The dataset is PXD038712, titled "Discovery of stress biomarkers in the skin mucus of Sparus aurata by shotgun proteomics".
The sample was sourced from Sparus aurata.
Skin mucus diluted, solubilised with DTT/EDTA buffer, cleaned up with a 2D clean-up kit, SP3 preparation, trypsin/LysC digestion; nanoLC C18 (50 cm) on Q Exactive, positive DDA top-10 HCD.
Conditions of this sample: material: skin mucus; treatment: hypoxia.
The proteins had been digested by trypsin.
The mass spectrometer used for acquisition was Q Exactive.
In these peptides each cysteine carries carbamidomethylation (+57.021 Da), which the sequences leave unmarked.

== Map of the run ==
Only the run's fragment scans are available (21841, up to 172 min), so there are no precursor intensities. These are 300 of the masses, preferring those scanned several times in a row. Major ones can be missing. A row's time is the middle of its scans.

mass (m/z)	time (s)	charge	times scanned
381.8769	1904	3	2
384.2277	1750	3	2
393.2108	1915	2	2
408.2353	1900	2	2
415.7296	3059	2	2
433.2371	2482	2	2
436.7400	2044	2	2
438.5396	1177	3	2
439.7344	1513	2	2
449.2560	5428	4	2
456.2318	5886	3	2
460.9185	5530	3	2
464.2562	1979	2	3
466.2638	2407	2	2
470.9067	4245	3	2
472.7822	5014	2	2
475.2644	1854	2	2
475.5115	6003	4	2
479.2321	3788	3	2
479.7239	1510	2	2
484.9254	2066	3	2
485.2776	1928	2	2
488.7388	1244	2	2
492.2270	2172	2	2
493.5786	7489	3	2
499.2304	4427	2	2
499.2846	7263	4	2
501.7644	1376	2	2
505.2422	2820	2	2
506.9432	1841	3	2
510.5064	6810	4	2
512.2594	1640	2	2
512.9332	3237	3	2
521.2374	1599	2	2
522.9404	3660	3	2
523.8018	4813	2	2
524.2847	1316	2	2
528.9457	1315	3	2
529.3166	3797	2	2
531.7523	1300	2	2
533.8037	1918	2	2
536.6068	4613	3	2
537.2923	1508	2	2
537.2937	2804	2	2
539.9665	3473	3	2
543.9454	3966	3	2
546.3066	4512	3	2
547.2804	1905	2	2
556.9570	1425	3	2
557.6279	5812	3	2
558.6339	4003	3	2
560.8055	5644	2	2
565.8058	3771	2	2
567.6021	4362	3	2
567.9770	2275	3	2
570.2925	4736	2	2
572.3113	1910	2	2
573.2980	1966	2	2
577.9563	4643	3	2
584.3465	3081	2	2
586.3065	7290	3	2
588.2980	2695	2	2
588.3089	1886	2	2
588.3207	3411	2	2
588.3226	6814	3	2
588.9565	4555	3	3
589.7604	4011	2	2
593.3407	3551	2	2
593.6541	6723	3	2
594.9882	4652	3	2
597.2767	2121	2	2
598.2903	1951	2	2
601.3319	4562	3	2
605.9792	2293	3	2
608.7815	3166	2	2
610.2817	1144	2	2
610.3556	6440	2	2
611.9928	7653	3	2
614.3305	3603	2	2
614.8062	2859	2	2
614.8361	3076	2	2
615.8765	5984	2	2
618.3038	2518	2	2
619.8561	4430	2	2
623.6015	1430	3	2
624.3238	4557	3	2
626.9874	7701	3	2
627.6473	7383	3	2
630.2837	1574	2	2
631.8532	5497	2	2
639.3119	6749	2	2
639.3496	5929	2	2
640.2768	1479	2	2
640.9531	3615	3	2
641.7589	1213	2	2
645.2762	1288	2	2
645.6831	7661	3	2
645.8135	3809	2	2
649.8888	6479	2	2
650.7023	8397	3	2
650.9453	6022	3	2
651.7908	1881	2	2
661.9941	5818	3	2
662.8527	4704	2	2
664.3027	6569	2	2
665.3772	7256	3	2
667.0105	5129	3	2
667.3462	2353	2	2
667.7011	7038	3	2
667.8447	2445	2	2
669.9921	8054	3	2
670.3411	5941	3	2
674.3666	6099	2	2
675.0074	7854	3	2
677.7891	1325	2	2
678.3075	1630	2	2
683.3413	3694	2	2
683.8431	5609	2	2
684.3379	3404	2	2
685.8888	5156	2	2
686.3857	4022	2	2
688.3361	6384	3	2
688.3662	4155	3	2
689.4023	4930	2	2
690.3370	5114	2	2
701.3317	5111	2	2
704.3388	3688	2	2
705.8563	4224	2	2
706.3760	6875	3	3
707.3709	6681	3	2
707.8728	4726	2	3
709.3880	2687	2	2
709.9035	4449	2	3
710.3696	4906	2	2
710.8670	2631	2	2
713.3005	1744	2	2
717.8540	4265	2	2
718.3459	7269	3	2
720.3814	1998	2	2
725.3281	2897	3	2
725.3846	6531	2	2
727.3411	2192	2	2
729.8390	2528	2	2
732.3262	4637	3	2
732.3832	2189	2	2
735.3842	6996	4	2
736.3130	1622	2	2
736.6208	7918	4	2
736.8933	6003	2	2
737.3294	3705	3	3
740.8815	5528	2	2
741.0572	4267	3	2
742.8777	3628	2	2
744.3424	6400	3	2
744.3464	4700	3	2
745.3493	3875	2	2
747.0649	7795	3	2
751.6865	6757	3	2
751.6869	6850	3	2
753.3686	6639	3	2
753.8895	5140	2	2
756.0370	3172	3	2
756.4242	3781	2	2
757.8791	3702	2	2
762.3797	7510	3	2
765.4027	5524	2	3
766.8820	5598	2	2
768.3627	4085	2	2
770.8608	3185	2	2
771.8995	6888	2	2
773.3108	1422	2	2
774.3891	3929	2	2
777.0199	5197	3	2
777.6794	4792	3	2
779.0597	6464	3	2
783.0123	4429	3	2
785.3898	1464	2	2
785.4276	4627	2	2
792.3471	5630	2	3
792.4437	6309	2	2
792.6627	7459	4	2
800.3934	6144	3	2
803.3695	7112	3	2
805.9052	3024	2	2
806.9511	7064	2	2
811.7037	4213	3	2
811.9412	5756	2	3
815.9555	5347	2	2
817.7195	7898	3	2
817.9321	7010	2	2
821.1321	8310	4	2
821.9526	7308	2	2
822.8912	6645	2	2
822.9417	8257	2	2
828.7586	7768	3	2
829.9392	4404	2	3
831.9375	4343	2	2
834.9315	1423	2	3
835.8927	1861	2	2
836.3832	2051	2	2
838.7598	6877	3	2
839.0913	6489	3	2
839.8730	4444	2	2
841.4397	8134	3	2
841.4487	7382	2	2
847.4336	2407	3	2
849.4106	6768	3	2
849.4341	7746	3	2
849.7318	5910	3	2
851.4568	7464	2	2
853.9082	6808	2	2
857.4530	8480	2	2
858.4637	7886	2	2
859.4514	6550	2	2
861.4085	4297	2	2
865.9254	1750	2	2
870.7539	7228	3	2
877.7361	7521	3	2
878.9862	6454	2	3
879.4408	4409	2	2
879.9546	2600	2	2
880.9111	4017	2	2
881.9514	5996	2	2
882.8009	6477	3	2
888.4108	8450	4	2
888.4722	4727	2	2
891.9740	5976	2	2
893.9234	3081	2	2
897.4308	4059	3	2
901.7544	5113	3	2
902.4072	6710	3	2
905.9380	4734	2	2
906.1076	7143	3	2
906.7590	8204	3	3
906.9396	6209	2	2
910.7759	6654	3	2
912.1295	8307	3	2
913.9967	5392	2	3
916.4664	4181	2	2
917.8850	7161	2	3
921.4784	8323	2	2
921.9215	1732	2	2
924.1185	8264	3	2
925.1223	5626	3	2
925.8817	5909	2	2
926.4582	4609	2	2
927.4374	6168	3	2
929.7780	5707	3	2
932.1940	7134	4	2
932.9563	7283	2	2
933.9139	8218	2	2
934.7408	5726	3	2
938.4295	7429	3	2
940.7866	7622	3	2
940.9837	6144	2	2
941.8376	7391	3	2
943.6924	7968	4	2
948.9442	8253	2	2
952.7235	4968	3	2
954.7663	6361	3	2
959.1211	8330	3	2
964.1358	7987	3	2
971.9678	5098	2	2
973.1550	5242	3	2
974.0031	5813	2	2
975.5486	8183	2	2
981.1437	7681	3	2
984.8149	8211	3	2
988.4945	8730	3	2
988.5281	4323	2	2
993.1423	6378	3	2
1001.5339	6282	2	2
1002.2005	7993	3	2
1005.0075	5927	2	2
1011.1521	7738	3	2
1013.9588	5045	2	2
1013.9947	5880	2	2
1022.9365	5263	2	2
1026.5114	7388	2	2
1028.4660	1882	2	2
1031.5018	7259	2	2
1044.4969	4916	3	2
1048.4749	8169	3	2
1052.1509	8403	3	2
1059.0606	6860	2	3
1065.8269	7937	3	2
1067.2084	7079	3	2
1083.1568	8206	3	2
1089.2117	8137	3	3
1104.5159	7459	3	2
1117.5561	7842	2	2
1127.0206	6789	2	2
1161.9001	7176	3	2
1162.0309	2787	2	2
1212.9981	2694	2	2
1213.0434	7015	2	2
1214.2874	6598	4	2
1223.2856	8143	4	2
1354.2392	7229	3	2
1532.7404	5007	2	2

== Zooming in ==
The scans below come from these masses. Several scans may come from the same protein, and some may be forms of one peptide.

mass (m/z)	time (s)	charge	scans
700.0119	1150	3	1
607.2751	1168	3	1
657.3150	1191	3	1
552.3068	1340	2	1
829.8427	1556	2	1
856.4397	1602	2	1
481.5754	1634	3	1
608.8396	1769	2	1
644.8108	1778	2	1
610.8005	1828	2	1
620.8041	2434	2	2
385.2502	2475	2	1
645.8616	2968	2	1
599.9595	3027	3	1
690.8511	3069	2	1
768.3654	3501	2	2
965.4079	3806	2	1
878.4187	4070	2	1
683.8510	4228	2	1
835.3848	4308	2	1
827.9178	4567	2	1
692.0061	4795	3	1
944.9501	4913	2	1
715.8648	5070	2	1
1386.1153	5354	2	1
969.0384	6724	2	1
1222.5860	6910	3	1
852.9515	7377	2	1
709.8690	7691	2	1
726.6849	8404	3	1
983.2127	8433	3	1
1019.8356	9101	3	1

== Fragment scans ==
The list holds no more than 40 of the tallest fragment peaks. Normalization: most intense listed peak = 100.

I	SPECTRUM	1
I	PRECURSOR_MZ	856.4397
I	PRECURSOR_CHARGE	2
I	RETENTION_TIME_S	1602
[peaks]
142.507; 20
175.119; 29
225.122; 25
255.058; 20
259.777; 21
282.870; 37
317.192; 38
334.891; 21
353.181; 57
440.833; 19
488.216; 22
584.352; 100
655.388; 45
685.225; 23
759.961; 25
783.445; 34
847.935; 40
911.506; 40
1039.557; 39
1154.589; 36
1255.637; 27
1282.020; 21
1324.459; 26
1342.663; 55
What each peak is: y1 = 175.119, b2-NH3 = 225.122, y3 = 317.192, b3-NH3 = 353.181, y6 = 584.352, y7 = 655.388, y8 = 783.445, y9 = 911.506, y10 = 1039.557, y11 = 1154.589, y12 = 1255.637, y13 = 1342.663
Putative peptide: QLQSTDQQQAPAVAAR (prob. 0.99)
From: V-type proton ATPase subunit H (ATP6V1H, A0A671V989)

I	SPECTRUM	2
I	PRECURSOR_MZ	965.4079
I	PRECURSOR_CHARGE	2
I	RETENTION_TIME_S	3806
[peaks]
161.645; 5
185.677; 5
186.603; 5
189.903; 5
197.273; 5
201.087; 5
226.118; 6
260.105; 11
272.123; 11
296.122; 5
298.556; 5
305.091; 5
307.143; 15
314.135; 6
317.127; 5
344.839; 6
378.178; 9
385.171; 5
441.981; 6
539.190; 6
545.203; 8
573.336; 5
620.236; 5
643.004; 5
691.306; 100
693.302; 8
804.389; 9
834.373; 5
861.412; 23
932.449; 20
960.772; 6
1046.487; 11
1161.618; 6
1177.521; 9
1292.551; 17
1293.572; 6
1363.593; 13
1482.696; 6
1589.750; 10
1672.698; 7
What each peak is: internal EA = 201.087, b2 = 260.105, internal PSE-H2O = 296.122, internal CGS = 305.091, y2 = 307.143, internal PSE = 314.135, b3 = 317.127, y3 = 378.178, internal PSEA = 385.171, internal PSEAC = 545.203, y6 = 691.306, y7 = 804.389, y8 = 861.412, y9 = 932.449, y10 = 1046.487, y11 = 1177.521, y12 = 1292.551, y13 = 1363.593
Putative peptide: VCGSYADMNAGLPSEACK (prob. 0.99)
From: Calpain-1 catalytic subunit-like (LOC115594561, A0A671TZG3)

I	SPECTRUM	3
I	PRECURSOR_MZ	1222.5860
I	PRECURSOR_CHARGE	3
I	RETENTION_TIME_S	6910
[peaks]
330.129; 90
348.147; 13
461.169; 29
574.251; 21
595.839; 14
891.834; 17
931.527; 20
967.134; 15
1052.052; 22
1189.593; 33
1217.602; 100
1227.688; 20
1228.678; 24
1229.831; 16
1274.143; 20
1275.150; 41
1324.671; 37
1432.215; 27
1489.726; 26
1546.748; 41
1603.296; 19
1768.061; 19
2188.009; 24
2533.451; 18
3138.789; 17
What each peak is: b3 = 330.129, b4 = 461.169, b5 = 574.251, y9 = 931.527, y20++ = 1052.052, y23++ = 1217.602, y12 = 1227.688, y24++ = 1274.143, y25++ = 1324.671, y27++ = 1432.215, y28++ = 1489.726, y29++ = 1546.748, y30++ = 1603.296
Putative peptide: DDVMLNDSQTLGNCGFTNQTARPQAPATVGLAFR (prob. 0.90)
From: Elongin-B (elob, A0A671YFT1)

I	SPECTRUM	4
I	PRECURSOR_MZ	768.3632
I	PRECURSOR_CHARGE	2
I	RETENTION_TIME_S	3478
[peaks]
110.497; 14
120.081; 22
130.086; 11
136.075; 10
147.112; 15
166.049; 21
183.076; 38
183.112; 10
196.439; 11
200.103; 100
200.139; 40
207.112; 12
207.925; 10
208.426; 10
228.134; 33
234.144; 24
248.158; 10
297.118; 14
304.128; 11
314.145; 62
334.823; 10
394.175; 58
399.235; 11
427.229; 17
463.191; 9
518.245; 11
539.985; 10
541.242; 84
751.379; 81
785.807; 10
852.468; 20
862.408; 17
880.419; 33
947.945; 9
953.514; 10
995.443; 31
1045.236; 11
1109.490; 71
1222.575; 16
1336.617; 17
What each peak is: immonium F = 120.081, y1-NH3 = 130.086, y1 = 147.112, b2-NH3 = 183.076, b2 = 200.103, internal NI-CO = 200.139, internal NI = 228.134, y2 = 234.144, b3-NH3 = 297.118, b3 = 314.145, y3 = 394.175, a4 = 399.235, b4 = 427.229, internal PIFC = 518.245, y4 = 541.242, y6 = 751.379, y7-H2O = 862.408, y7 = 880.419, y8 = 995.443, y9 = 1109.490, y10 = 1222.575, y11 = 1336.617
Putative peptide: AQNINDEPIFCSK (prob. 0.99)
From: Calpain-1 catalytic subunit-like (LOC115594561, A0A671TZG3)

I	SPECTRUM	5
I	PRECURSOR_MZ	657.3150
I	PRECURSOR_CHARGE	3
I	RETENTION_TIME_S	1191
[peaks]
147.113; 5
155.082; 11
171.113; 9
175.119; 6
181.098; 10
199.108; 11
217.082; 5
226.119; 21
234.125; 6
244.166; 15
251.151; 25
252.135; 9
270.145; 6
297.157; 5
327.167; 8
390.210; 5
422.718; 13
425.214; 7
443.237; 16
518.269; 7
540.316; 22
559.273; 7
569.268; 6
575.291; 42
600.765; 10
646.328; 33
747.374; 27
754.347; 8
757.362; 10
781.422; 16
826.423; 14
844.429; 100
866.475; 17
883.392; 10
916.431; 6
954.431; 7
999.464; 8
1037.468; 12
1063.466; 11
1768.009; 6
What each peak is: b2 = 155.082, internal PT-CO = 171.113, y1 = 175.119, internal PT-H2O = 181.098, internal PT = 199.108, internal SE = 217.082, b3 = 226.119, internal TAP-H2O = 252.135, internal TAP = 270.145, b4 = 297.157, internal PTAG = 327.167, y3 = 390.210, y9++ = 422.718, b5 = 425.214, y4-H2O = 443.237, y5 = 518.269, y6 = 575.291, y7 = 646.328, y8 = 747.374, b8 = 754.347, y9-H2O = 826.423, y9 = 844.429, b9 = 883.392, b10 = 954.431, b11-H2O = 1037.468
Putative peptide: GPAAQQNSEATAPTAGGASQR (prob. 0.99)
From: Proline rich coiled-coil 2C (PRRC2C, A0A671UYW5)

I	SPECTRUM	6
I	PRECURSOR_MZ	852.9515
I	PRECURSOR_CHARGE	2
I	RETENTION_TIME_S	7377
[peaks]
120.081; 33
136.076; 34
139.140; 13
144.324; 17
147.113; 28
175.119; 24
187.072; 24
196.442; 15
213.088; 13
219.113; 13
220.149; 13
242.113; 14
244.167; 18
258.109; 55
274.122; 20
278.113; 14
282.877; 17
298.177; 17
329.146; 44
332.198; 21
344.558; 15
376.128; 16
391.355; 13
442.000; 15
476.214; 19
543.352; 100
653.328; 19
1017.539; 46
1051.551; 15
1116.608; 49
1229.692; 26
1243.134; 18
What each peak is: immonium F = 120.081, y1 = 147.113, b2 = 187.072, internal AF = 219.113, b3 = 258.109, internal PSL = 298.177, b4 = 329.146, internal AFL = 332.198, internal SCQ = 376.128, b5 = 476.214, y5 = 543.352, y9 = 1017.539, y10 = 1116.608, y11 = 1229.692
Putative peptide: DAAAFLVSCQVPSLVK (prob. 0.99)
From: Clustered mitochondria protein homolog (CLUH, A0A671XM97)

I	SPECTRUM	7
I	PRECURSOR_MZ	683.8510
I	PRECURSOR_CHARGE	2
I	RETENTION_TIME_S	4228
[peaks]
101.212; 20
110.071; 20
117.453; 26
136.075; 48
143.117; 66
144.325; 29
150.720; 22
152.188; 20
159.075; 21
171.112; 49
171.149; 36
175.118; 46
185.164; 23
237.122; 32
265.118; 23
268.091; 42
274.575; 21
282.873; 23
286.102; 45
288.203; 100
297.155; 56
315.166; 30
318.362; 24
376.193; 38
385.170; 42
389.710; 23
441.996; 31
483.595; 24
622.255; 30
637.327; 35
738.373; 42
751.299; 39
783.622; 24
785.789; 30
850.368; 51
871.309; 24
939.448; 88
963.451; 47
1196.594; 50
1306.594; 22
What each peak is: a2 = 143.117, b2 = 171.112, y1 = 175.118, y2 = 288.203, b4-H2O = 297.155, b4 = 315.166, y5 = 637.327, y6 = 738.373, y8 = 939.448, y11 = 1196.594
Putative peptide: AVGSISNTSFDIR (prob. 0.99)
From: Clustered mitochondria protein homolog (CLUH, A0A671XM97)
Likely co-fragmented peptide: DTSVIVEMDNSR/2 at m/z 683.32, with y3 = 376.193, y5 = 622.255, y6 = 751.299, y7 = 850.368, y8 = 963.451

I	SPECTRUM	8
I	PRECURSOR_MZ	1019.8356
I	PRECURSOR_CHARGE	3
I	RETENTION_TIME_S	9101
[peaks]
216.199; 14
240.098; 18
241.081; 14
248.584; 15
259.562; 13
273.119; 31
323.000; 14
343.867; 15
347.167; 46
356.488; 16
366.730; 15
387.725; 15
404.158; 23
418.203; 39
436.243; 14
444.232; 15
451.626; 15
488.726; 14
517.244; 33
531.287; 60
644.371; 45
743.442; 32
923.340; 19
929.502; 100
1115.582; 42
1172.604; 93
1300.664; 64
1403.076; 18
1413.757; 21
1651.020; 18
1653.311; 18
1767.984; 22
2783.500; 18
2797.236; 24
What each peak is: b3 = 273.119, y3 = 347.167, b4 = 404.158, y4 = 418.203, b5 = 517.244, y5 = 531.287, y6 = 644.371, y7 = 743.442, y9 = 929.502, y10 = 1115.582, y11 = 1172.604, y12 = 1300.664, y13 = 1413.757
Putative peptide: SANMLAQETAQLEEQLQGWGEVILAGDR (prob. 0.90)
From: ADP-ribosylation factor-like 6 interacting protein 1 (ARL6IP1, A0A671XQU7)

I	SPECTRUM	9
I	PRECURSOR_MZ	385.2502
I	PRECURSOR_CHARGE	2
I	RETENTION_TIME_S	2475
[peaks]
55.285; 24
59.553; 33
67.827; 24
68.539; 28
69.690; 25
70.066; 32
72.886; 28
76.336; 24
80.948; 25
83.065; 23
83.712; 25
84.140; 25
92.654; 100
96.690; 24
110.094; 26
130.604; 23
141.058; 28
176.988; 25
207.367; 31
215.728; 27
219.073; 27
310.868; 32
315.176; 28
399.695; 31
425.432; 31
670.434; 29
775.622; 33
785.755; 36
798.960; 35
What each peak is: nothing assigned
Putative peptide: unknown

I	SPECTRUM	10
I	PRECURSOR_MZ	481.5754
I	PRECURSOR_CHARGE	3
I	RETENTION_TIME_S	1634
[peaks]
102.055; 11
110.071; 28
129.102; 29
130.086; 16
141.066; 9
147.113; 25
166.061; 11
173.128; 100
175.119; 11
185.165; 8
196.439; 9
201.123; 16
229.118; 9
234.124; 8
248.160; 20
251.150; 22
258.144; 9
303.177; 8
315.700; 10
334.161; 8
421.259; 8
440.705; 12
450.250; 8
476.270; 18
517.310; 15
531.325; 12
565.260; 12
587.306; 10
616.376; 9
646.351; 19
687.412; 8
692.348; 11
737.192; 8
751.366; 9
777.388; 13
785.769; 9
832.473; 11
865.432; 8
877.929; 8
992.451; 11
What each peak is: immonium E = 102.055, immonium H = 110.071, y1-H2O = 129.102, y1-NH3 = 130.086, y1 = 147.113, a2 = 173.128, b2 = 201.123, internal DI = 229.118, y2 = 248.160, internal IH = 251.150, y4 = 476.270, y10++ = 565.260, y5-H2O = 587.306, y6 = 692.348, b7 = 751.366, y9 = 992.451
Putative peptide: SIIHGDQSEDITK (prob. 0.99)
From: Crystallin beta-gamma domain containing 1a (crybg1a, A0A671W128)

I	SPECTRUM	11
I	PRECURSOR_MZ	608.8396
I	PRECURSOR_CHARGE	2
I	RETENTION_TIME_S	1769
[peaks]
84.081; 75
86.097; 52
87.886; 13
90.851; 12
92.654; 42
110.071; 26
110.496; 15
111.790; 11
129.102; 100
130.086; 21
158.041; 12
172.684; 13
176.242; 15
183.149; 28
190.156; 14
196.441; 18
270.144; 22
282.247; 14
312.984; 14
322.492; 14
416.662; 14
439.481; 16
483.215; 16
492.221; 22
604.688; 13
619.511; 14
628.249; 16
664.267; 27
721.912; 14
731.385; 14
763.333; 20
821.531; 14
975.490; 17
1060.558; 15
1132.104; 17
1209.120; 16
What each peak is: immonium K-NH3 = 84.081, immonium L/I = 86.097, y1-H2O = 129.102, y1-NH3 = 130.086, y5 = 492.221, y7 = 664.267, y8 = 763.333, y10 = 975.490
Putative peptide: KLVIVGDGACGK (prob. 0.90)
From: Ras homolog gene family, member Aa (LOC115584850, A0A671US83)

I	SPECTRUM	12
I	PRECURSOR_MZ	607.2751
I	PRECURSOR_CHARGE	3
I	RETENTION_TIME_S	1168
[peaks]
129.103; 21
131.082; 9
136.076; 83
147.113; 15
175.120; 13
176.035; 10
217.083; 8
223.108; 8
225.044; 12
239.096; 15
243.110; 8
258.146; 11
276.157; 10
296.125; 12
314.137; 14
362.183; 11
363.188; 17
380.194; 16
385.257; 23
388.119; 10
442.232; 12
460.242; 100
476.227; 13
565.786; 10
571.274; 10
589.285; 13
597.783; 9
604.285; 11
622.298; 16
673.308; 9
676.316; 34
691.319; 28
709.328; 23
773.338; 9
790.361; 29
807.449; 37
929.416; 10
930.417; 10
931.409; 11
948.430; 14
What each peak is: y1-H2O = 129.103, immonium Y = 136.076, y1 = 147.113, internal SE = 217.083, internal NQ = 243.110, y2-H2O = 258.146, y2 = 276.157, internal SEP-H2O = 296.125, internal SEP = 314.137, b3-H2O = 362.183, y3 = 363.188, b3 = 380.194, y4-H2O = 442.232, y4 = 460.242, b4-H2O = 476.227, y5-H2O = 571.274, y5 = 589.285, b5-H2O = 604.285, b5 = 622.298, y6 = 676.316, b6-H2O = 691.319, b6 = 709.328, y7-NH3 = 773.338, y7 = 790.361, b8 = 929.416, y9-H2O = 930.417, y9-NH3 = 931.409, y9 = 948.430
Putative peptide: ELHNQSYGTNSEPSEK (prob. 0.99)
From: Potassium channel tetramerization domain containing 5 (KCTD5, A0A671W5T2)

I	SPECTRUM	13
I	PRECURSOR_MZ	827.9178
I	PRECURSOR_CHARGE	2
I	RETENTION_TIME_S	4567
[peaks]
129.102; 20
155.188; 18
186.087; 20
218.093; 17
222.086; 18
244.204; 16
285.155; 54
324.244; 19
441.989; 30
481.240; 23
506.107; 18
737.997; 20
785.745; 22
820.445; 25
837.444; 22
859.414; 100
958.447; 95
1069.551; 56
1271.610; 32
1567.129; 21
What each peak is: y1-H2O = 129.102, b2 = 186.087, b3 = 285.155, b5-H2O = 481.240, y8 = 859.414, y10 = 1069.551, y12 = 1271.610
Putative peptide: QGVVDSPLPGIDTDNK (prob. 0.90)
From: Crystallin beta-gamma domain containing 1a (crybg1a, A0A671W128)

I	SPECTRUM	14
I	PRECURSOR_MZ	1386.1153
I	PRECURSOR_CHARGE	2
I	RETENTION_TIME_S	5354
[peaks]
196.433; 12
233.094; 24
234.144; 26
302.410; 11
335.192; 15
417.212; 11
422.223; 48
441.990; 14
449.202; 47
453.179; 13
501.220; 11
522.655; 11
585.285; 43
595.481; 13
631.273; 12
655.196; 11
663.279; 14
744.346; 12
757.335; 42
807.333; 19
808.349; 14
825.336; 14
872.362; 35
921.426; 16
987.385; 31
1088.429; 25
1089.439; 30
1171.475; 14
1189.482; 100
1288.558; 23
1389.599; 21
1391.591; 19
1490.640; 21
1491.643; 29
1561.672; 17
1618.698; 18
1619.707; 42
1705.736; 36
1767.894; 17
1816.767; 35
What each peak is: b2 = 233.094, y2 = 234.144, y3 = 335.192, y4 = 422.223, internal YGLD = 449.202, b4 = 453.179, y5 = 585.285, b6-H2O = 663.279, y7 = 757.335, b8-H2O = 807.333, b8 = 825.336, y8 = 872.362, y9 = 987.385, y10 = 1088.429, y10 M+1 = 1089.439, y11-H2O = 1171.475, y11 = 1189.482, y12 = 1288.558, y13 = 1389.599, y14 = 1490.640, y14 M+1 = 1491.643, y15 = 1561.672, y16 = 1618.698, y17 = 1705.736, y18-NH3 = 1816.767
Putative peptide: TMYGLDSGIQSGATTVTTDDGDYSTSK (prob. 0.99)
From: Junction plakoglobin a (JUP, A0A671TTF4)

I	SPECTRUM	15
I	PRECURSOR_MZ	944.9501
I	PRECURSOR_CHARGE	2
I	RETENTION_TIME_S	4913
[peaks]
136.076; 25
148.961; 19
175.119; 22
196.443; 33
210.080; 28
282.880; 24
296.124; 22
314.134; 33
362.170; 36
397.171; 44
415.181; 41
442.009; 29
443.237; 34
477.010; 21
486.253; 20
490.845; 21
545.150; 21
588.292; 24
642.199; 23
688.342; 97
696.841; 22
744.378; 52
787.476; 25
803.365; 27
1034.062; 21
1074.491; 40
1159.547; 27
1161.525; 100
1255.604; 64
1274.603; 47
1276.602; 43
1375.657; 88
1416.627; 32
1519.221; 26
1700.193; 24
What each peak is: y1 = 175.119, b3-H2O = 296.124, b3 = 314.134, b4-H2O = 397.171, b4 = 415.181, y6 = 688.342, y7 = 803.365, y10 = 1074.491, y11 = 1161.525, y12 = 1274.603, y13 = 1375.657
Putative peptide: TPDTVTLSGVDDGPMVER (prob. 0.99)
From: Ig-like domain-containing protein (A0A671WZL5)

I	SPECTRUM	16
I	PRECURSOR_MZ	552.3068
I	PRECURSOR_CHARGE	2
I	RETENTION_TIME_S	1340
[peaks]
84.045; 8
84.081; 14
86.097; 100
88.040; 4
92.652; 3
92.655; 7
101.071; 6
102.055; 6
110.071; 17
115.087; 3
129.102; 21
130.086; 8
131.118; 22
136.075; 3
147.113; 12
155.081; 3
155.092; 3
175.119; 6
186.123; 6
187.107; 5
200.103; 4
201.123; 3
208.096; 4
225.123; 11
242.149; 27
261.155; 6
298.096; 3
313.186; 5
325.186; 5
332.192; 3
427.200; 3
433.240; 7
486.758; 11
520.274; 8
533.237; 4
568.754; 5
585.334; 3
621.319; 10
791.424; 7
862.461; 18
What each peak is: immonium Q-NH3 = 84.045, immonium K-NH3 = 84.081, immonium L/I = 86.097, immonium Q = 101.071, y1-H2O = 129.102, y1-NH3 = 130.086, y1 = 147.113, internal QA = 200.103, b2-NH3 = 225.123, b2 = 242.149, y2 = 261.155, b3 = 313.186, y3 = 332.192, y4 = 433.240, y10-H2O++ = 486.758, y5 = 520.274, y6 = 621.319, y8 = 791.424, y9 = 862.461
Putative peptide: IQAGLTSTANK (prob. 0.99)
From: Dynactin 3 (p22) (DCTN3, A0A671VMD5)

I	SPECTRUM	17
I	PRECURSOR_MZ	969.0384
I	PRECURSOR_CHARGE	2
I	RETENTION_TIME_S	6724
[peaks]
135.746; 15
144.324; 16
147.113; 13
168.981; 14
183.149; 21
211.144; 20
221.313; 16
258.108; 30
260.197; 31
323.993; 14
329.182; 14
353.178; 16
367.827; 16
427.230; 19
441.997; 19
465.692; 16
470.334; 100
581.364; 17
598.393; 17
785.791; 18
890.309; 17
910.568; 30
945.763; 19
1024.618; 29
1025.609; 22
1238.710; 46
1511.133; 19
What each peak is: y1 = 147.113, internal PL-CO = 183.149, internal PL = 211.144, b2 = 258.108, y2 = 260.197, internal LTN = 329.182, b3-H2O = 353.178, internal NAQI = 427.230, y4 = 470.334, y5-NH3 = 581.364, y5 = 598.393, y8 = 910.568, y9 = 1024.618, y11 = 1238.710
Putative peptide: QELTNLDVNAQIQPLLK (prob. 0.99)
From: Vitellogenin domain-containing protein (apobb.1, A0A671W882)

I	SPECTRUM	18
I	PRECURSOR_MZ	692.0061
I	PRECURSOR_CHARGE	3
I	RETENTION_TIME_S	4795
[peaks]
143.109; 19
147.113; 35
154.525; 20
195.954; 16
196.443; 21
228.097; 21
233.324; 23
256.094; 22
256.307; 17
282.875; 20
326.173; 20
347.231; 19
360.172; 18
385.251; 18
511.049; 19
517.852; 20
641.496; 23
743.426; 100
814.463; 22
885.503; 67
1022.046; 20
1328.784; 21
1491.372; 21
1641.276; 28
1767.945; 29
What each peak is: nothing assigned
Putative peptide: unassigned

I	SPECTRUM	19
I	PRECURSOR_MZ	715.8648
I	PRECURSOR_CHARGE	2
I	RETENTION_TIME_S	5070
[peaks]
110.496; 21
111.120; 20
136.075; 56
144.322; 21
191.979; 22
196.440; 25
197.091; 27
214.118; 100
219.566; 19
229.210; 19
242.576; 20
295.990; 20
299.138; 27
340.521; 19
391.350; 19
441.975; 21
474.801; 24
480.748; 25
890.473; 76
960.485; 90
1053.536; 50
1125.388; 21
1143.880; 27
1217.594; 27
What each peak is: immonium Y = 136.075, b2-NH3 = 197.091, b2 = 214.118, y8 = 890.473, y9 = 1053.536
Putative peptide: VNYYGSEVMLVR isolated at M+1 (prob. 0.85); or another sequence or form (prob. 0.15)
From: Calpain-1 catalytic subunit-like (LOC115594561, A0A671TZG3)

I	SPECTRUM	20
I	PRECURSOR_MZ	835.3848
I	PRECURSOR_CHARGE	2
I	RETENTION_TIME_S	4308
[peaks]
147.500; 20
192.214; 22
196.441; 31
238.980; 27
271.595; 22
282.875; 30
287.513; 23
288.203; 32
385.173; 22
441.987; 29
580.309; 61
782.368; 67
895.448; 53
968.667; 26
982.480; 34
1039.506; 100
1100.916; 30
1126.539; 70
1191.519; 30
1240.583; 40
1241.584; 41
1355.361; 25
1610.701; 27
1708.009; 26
What each peak is: y2 = 288.203, y4 = 580.309, y6 = 782.368, y7 = 895.448, y8 = 982.480, y9 = 1039.506, y10 = 1126.539, y11 = 1240.583, y11 M+1 = 1241.584
Putative peptide: SDLNNSGSLSDYELR (prob. 0.99)
From: Calpain-1 catalytic subunit-like (LOC115594561, A0A671TZG3)

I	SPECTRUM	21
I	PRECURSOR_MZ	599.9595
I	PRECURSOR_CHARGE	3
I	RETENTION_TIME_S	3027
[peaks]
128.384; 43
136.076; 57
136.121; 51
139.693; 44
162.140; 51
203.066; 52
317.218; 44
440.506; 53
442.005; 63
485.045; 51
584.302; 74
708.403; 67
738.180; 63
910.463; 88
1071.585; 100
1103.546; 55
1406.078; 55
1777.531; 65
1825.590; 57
What each peak is: immonium Y = 136.076, b2 = 203.066, y10++ = 584.302, y5 = 708.403, y7 = 910.463
Putative peptide: SDLNNSGSLSDYELRK (prob. 0.90)
From: Calpain-1 catalytic subunit-like (LOC115594561, A0A671TZG3)

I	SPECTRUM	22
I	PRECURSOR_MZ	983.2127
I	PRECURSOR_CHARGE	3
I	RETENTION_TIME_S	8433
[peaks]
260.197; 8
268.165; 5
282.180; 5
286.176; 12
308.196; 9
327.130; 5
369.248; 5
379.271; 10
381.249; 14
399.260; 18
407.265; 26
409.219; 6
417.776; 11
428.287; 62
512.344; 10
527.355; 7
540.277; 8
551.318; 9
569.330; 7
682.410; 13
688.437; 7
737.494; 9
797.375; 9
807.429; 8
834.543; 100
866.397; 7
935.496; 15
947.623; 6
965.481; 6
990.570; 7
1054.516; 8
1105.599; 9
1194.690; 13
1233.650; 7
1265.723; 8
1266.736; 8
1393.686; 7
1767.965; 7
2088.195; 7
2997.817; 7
What each peak is: y2 = 260.197, internal VPA = 268.165, internal PAI = 282.180, internal ITA = 286.176, internal LPP = 308.196, y7++ = 369.248, b4-H2O = 381.249, b4 = 399.260, internal PPLV = 407.265, y8++ = 417.776, y4 = 428.287, b5 = 512.344, y5 = 527.355, internal PSQQV = 540.277, b7-H2O = 682.410, y7 = 737.494, y8 = 834.543, y9 = 947.623, y11 = 1194.690, y12 = 1265.723, y12 M+1 = 1266.736
Putative peptide: LITALSTPSQQVQESVASCLPPLVPAIK (prob. 0.90)
From: GCN1 activator of EIF2AK4 (GCN1, A0A671VNW3)

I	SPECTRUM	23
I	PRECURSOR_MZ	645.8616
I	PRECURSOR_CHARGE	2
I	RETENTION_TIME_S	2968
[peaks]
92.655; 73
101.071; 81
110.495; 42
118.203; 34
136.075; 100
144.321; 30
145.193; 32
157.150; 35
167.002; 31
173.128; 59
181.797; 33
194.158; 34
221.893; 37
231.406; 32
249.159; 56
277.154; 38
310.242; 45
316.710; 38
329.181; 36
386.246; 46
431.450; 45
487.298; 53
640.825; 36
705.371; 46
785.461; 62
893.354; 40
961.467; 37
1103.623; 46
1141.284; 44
What each peak is: immonium Q = 101.071, immonium Y = 136.075, a2 = 249.159, b2 = 277.154, y4 = 487.298, y7 = 785.461
Putative peptide: YLTQQAVALQR (prob. 0.90)
From: Clustered mitochondria protein homolog (CLUH, A0A671XM97)

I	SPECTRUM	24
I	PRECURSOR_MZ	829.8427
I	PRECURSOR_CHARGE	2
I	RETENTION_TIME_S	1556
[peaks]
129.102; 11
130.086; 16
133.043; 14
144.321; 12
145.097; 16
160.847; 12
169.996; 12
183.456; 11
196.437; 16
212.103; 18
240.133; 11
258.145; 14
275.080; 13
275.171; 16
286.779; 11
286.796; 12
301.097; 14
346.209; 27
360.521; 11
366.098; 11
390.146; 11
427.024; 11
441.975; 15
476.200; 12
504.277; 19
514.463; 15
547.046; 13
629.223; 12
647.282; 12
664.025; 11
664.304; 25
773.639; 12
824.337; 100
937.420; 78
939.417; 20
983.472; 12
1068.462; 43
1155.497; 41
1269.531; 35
What each peak is: y1-H2O = 129.102, y1-NH3 = 130.086, immonium C(cam) = 133.043, a2 = 145.097, b3-H2O = 212.103, y2-NH3 = 258.145, internal CN = 275.080, y2 = 275.171, y3 = 346.209, b4 = 390.146, y5 = 504.277, y6-NH3 = 647.282, y6 = 664.304, y7 = 824.337, y8 = 937.420, y9 = 1068.462, y10 = 1155.497, y11 = 1269.531
Putative peptide: ATGCNSMICCGTAQK (prob. 0.99)
From: Calpain-1 catalytic subunit-like (LOC115594561, A0A671TZG3)

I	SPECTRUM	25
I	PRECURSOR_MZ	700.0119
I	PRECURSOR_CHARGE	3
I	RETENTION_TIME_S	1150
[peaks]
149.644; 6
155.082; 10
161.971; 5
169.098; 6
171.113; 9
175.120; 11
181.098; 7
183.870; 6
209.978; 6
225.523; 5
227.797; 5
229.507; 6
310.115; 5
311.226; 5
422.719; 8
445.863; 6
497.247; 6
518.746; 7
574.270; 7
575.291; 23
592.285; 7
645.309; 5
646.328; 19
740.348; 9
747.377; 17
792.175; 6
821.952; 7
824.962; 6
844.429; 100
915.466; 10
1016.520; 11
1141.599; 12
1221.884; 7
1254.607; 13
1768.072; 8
Against scan 5, this peptide measures about 128.09 Da heavier. Recurring here: that scan's y1, y6, y7, y8, y9 and y9++.
What each peak is: internal GP = 155.082, b2-NH3 = 169.098, y1 = 175.120, y9++ = 422.719, b10-H2O++ = 497.247, y6 = 575.291, b12++ = 592.285, y7 = 646.328, y8 = 747.377, y9 = 844.429, y10 = 915.466, y11 = 1016.520, b13 = 1254.607
Putative peptide: KGPAAQQNSEATAPTAGGASQR (prob. 0.90)
From: Proline rich coiled-coil 2C (PRRC2C, A0A671UYW5)

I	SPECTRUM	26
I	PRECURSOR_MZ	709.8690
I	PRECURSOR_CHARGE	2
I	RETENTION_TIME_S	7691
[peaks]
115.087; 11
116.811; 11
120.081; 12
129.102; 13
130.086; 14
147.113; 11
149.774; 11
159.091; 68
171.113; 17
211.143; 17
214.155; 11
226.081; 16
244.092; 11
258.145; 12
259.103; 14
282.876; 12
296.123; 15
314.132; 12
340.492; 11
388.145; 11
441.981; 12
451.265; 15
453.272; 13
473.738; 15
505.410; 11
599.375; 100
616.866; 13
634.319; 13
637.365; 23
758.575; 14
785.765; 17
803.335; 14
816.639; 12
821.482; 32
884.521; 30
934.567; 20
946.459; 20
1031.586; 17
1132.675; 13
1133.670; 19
What each peak is: immonium F = 120.081, y1-H2O = 129.102, y1-NH3 = 130.086, y1 = 147.113, immonium W = 159.091, internal PL = 211.143, internal NE-H2O = 226.081, internal NE = 244.092, y2-H2O = 258.145, b3 = 259.103, b4 = 388.145, internal PLLE = 453.272, y5 = 599.375, b7-NH3 = 803.335, y7 = 884.521, y8 = 1031.586
Putative peptide: SGNEFWVPLLEK (prob. 0.90)
From: Calpain-1 catalytic subunit-like (LOC115594561, A0A671TZG3)

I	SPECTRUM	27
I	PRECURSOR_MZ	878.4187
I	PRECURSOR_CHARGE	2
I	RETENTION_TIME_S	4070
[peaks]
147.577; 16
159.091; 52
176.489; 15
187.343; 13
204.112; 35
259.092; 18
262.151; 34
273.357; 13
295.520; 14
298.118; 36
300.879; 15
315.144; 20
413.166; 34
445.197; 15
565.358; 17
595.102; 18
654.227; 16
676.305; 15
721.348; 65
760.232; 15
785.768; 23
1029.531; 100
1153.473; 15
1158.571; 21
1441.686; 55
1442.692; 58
What each peak is: immonium W = 159.091, internal EE = 259.092, y2 = 262.151, b2-NH3 = 298.118, b2 = 315.144, internal PGEE = 413.166, y14++ = 721.348, y10 = 1029.531, y11 = 1158.571, y14 = 1441.686, y14 M+1 = 1442.692
Putative peptide: WQPGEEPAGSIVQDSR (prob. 0.90)
From: Ubiquitin carboxyl-terminal hydrolase (UCHL5, A0A671VQX5)

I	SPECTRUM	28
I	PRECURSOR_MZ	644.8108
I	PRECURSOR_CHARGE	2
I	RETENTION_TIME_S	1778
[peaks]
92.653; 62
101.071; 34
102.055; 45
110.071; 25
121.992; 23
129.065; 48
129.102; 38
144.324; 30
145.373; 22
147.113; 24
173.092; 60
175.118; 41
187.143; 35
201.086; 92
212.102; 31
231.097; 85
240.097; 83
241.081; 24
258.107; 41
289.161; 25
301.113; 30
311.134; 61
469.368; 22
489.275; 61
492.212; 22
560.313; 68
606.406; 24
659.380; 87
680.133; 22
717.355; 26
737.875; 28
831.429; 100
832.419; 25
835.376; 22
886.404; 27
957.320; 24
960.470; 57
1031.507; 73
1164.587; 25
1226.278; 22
What each peak is: nothing assigned
Putative peptide: no peptide assigned

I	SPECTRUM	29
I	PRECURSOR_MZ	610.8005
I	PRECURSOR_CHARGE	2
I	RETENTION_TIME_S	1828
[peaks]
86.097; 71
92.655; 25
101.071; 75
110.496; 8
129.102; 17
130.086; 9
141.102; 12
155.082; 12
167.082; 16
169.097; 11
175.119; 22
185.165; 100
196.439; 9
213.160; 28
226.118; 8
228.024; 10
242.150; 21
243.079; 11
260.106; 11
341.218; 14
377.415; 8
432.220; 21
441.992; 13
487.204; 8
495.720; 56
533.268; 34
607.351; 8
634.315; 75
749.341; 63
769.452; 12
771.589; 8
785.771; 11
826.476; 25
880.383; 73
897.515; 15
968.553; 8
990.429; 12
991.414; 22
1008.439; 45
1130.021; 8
What each peak is: immonium L/I = 86.097, immonium Q = 101.071, y1 = 175.119, a2 = 185.165, b2 = 213.160, internal LQ = 242.150, internal QM = 260.106, b3 = 341.218, y3 = 432.220, y8-H2O++ = 495.720, y4 = 533.268, y5 = 634.315, y6 = 749.341, y7 = 880.383, y8-H2O = 990.429, y8-NH3 = 991.414, y8 = 1008.439
Putative peptide: VLQMDTTQER (prob. 0.99)
From: Crystallin beta-gamma domain containing 1a (crybg1a, A0A671W128)

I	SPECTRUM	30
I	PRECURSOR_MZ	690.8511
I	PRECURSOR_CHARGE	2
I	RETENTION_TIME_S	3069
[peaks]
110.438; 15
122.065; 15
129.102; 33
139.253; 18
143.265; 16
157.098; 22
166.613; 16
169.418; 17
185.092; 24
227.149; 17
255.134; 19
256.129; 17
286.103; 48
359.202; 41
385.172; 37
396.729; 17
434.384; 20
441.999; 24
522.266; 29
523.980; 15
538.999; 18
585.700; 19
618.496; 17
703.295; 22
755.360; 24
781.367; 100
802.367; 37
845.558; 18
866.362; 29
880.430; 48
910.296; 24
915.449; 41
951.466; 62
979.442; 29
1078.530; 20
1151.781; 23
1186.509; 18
What each peak is: a2 = 129.102, b2 = 157.098, y3 = 359.202, y4 = 522.266, y6 = 781.367, y7 = 880.430, y8 = 951.466
Putative peptide: GVTTAAVCVYPSR (prob. 0.99)
From: Deoxyribose-phosphate aldolase (DERA, A0A671TPJ9)

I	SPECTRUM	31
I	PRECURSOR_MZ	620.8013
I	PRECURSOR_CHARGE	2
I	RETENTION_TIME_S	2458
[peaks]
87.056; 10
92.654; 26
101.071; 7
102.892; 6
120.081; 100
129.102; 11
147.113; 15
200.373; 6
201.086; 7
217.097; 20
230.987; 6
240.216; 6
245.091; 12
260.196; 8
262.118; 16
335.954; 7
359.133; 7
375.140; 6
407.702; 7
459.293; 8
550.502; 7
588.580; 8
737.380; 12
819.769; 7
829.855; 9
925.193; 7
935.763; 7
What each peak is: immonium N = 87.056, immonium Q = 101.071, immonium F = 120.081, y1-H2O = 129.102, y1 = 147.113, b2-NH3 = 245.091, y2 = 260.196, b2 = 262.118, b3-NH3 = 359.133, y4 = 459.293, y6 = 737.380
Putative peptide: FNNQDYAQLK (prob. 0.99)
From: Calpain-1 catalytic subunit-like (LOC115594561, A0A671TZG3)

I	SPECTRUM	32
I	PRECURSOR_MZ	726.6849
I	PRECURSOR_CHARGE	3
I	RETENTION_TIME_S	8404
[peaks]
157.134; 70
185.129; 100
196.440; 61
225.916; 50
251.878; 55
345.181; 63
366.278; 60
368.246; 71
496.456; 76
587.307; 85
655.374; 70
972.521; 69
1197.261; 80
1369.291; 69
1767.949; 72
What each peak is: a2 = 157.134, b2 = 185.129, y4 = 587.307
Putative peptide: LALAGQWEAMYDEIHQFR (prob. 0.60); or another sequence or form (prob. 0.40)
From: Deoxyribose-phosphate aldolase (DERA, A0A671TPJ9), if the peptide is right

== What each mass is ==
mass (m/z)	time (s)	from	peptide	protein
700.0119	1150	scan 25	KGPAAQQNSEATAPTAGGASQR	PRRC2C
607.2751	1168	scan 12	ELHNQSYGTNSEPSEK	KCTD5
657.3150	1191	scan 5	GPAAQQNSEATAPTAGGASQR	PRRC2C
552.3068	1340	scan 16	IQAGLTSTANK	DCTN3
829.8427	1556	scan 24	ATGCNSMICCGTAQK	Calpain-1 catalytic subunit-like (A0A671TZG3)
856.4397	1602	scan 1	QLQSTDQQQAPAVAAR	ATP6V1H
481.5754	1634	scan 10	SIIHGDQSEDITK	crybg1a
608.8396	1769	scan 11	KLVIVGDGACGK	Ras homolog gene family, member Aa (A0A671US83)
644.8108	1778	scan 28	unknown	-
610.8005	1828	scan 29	VLQMDTTQER	crybg1a
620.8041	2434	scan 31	FNNQDYAQLK	Calpain-1 catalytic subunit-like (A0A671TZG3)
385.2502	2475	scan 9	unknown	-
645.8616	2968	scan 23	YLTQQAVALQR	CLUH
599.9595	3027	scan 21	SDLNNSGSLSDYELRK	Calpain-1 catalytic subunit-like (A0A671TZG3)
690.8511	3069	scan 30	GVTTAAVCVYPSR	DERA
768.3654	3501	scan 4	AQNINDEPIFCSK	Calpain-1 catalytic subunit-like (A0A671TZG3)
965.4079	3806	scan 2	VCGSYADMNAGLPSEACK	Calpain-1 catalytic subunit-like (A0A671TZG3)
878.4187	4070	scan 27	WQPGEEPAGSIVQDSR	UCHL5
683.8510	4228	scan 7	AVGSISNTSFDIR	CLUH
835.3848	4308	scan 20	SDLNNSGSLSDYELR	Calpain-1 catalytic subunit-like (A0A671TZG3)
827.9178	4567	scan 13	QGVVDSPLPGIDTDNK	crybg1a
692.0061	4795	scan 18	unknown	-
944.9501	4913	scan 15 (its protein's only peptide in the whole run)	TPDTVTLSGVDDGPMVER	Ig-like domain-containing protein (A0A671WZL5) (rests on one peptide)
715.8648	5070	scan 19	VNYYGSEVMLVR isolated at M+1	Calpain-1 catalytic subunit-like (A0A671TZG3)
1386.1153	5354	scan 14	TMYGLDSGIQSGATTVTTDDGDYSTSK	JUP
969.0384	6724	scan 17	QELTNLDVNAQIQPLLK	apobb.1
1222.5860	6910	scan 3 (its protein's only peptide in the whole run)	DDVMLNDSQTLGNCGFTNQTARPQAPATVGLAFR	elob (rests on one peptide)
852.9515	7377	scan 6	DAAAFLVSCQVPSLVK	CLUH
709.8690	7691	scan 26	SGNEFWVPLLEK	Calpain-1 catalytic subunit-like (A0A671TZG3)
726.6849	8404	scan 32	LALAGQWEAMYDEIHQFR (uncertain)	DERA, if the peptide is right
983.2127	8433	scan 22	LITALSTPSQQVQESVASCLPPLVPAIK	GCN1
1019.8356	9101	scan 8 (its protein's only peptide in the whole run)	SANMLAQETAQLEEQLQGWGEVILAGDR	ARL6IP1 (rests on one peptide)

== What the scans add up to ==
- Scans 2, 4, 19, 20, 21, 24, 26 and 31: 8 peptides of Calpain-1 catalytic subunit-like (LOC115594561, A0A671TZG3). These scans cover residues 29-38, 85-97, 178-189, 194-211, 242-256, 283-294 and 636-651 of its 720 residues.
- Scans 5 and 25: 2 peptides of Proline rich coiled-coil 2C (PRRC2C, A0A671UYW5). These scans cover residues 1686-1707 of its 2856 residues.
- Scans 6, 7 and 23: 3 peptides of Clustered mitochondria protein homolog (CLUH, A0A671XM97). These scans cover residues 815-827, 856-871 and 1307-1317 of its 1401 residues.
- Scans 10, 13 and 29: 3 peptides of Crystallin beta-gamma domain containing 1a (crybg1a, A0A671W128). These scans cover residues 544-553, 1514-1526 and 1853-1868 of its 2667 residues.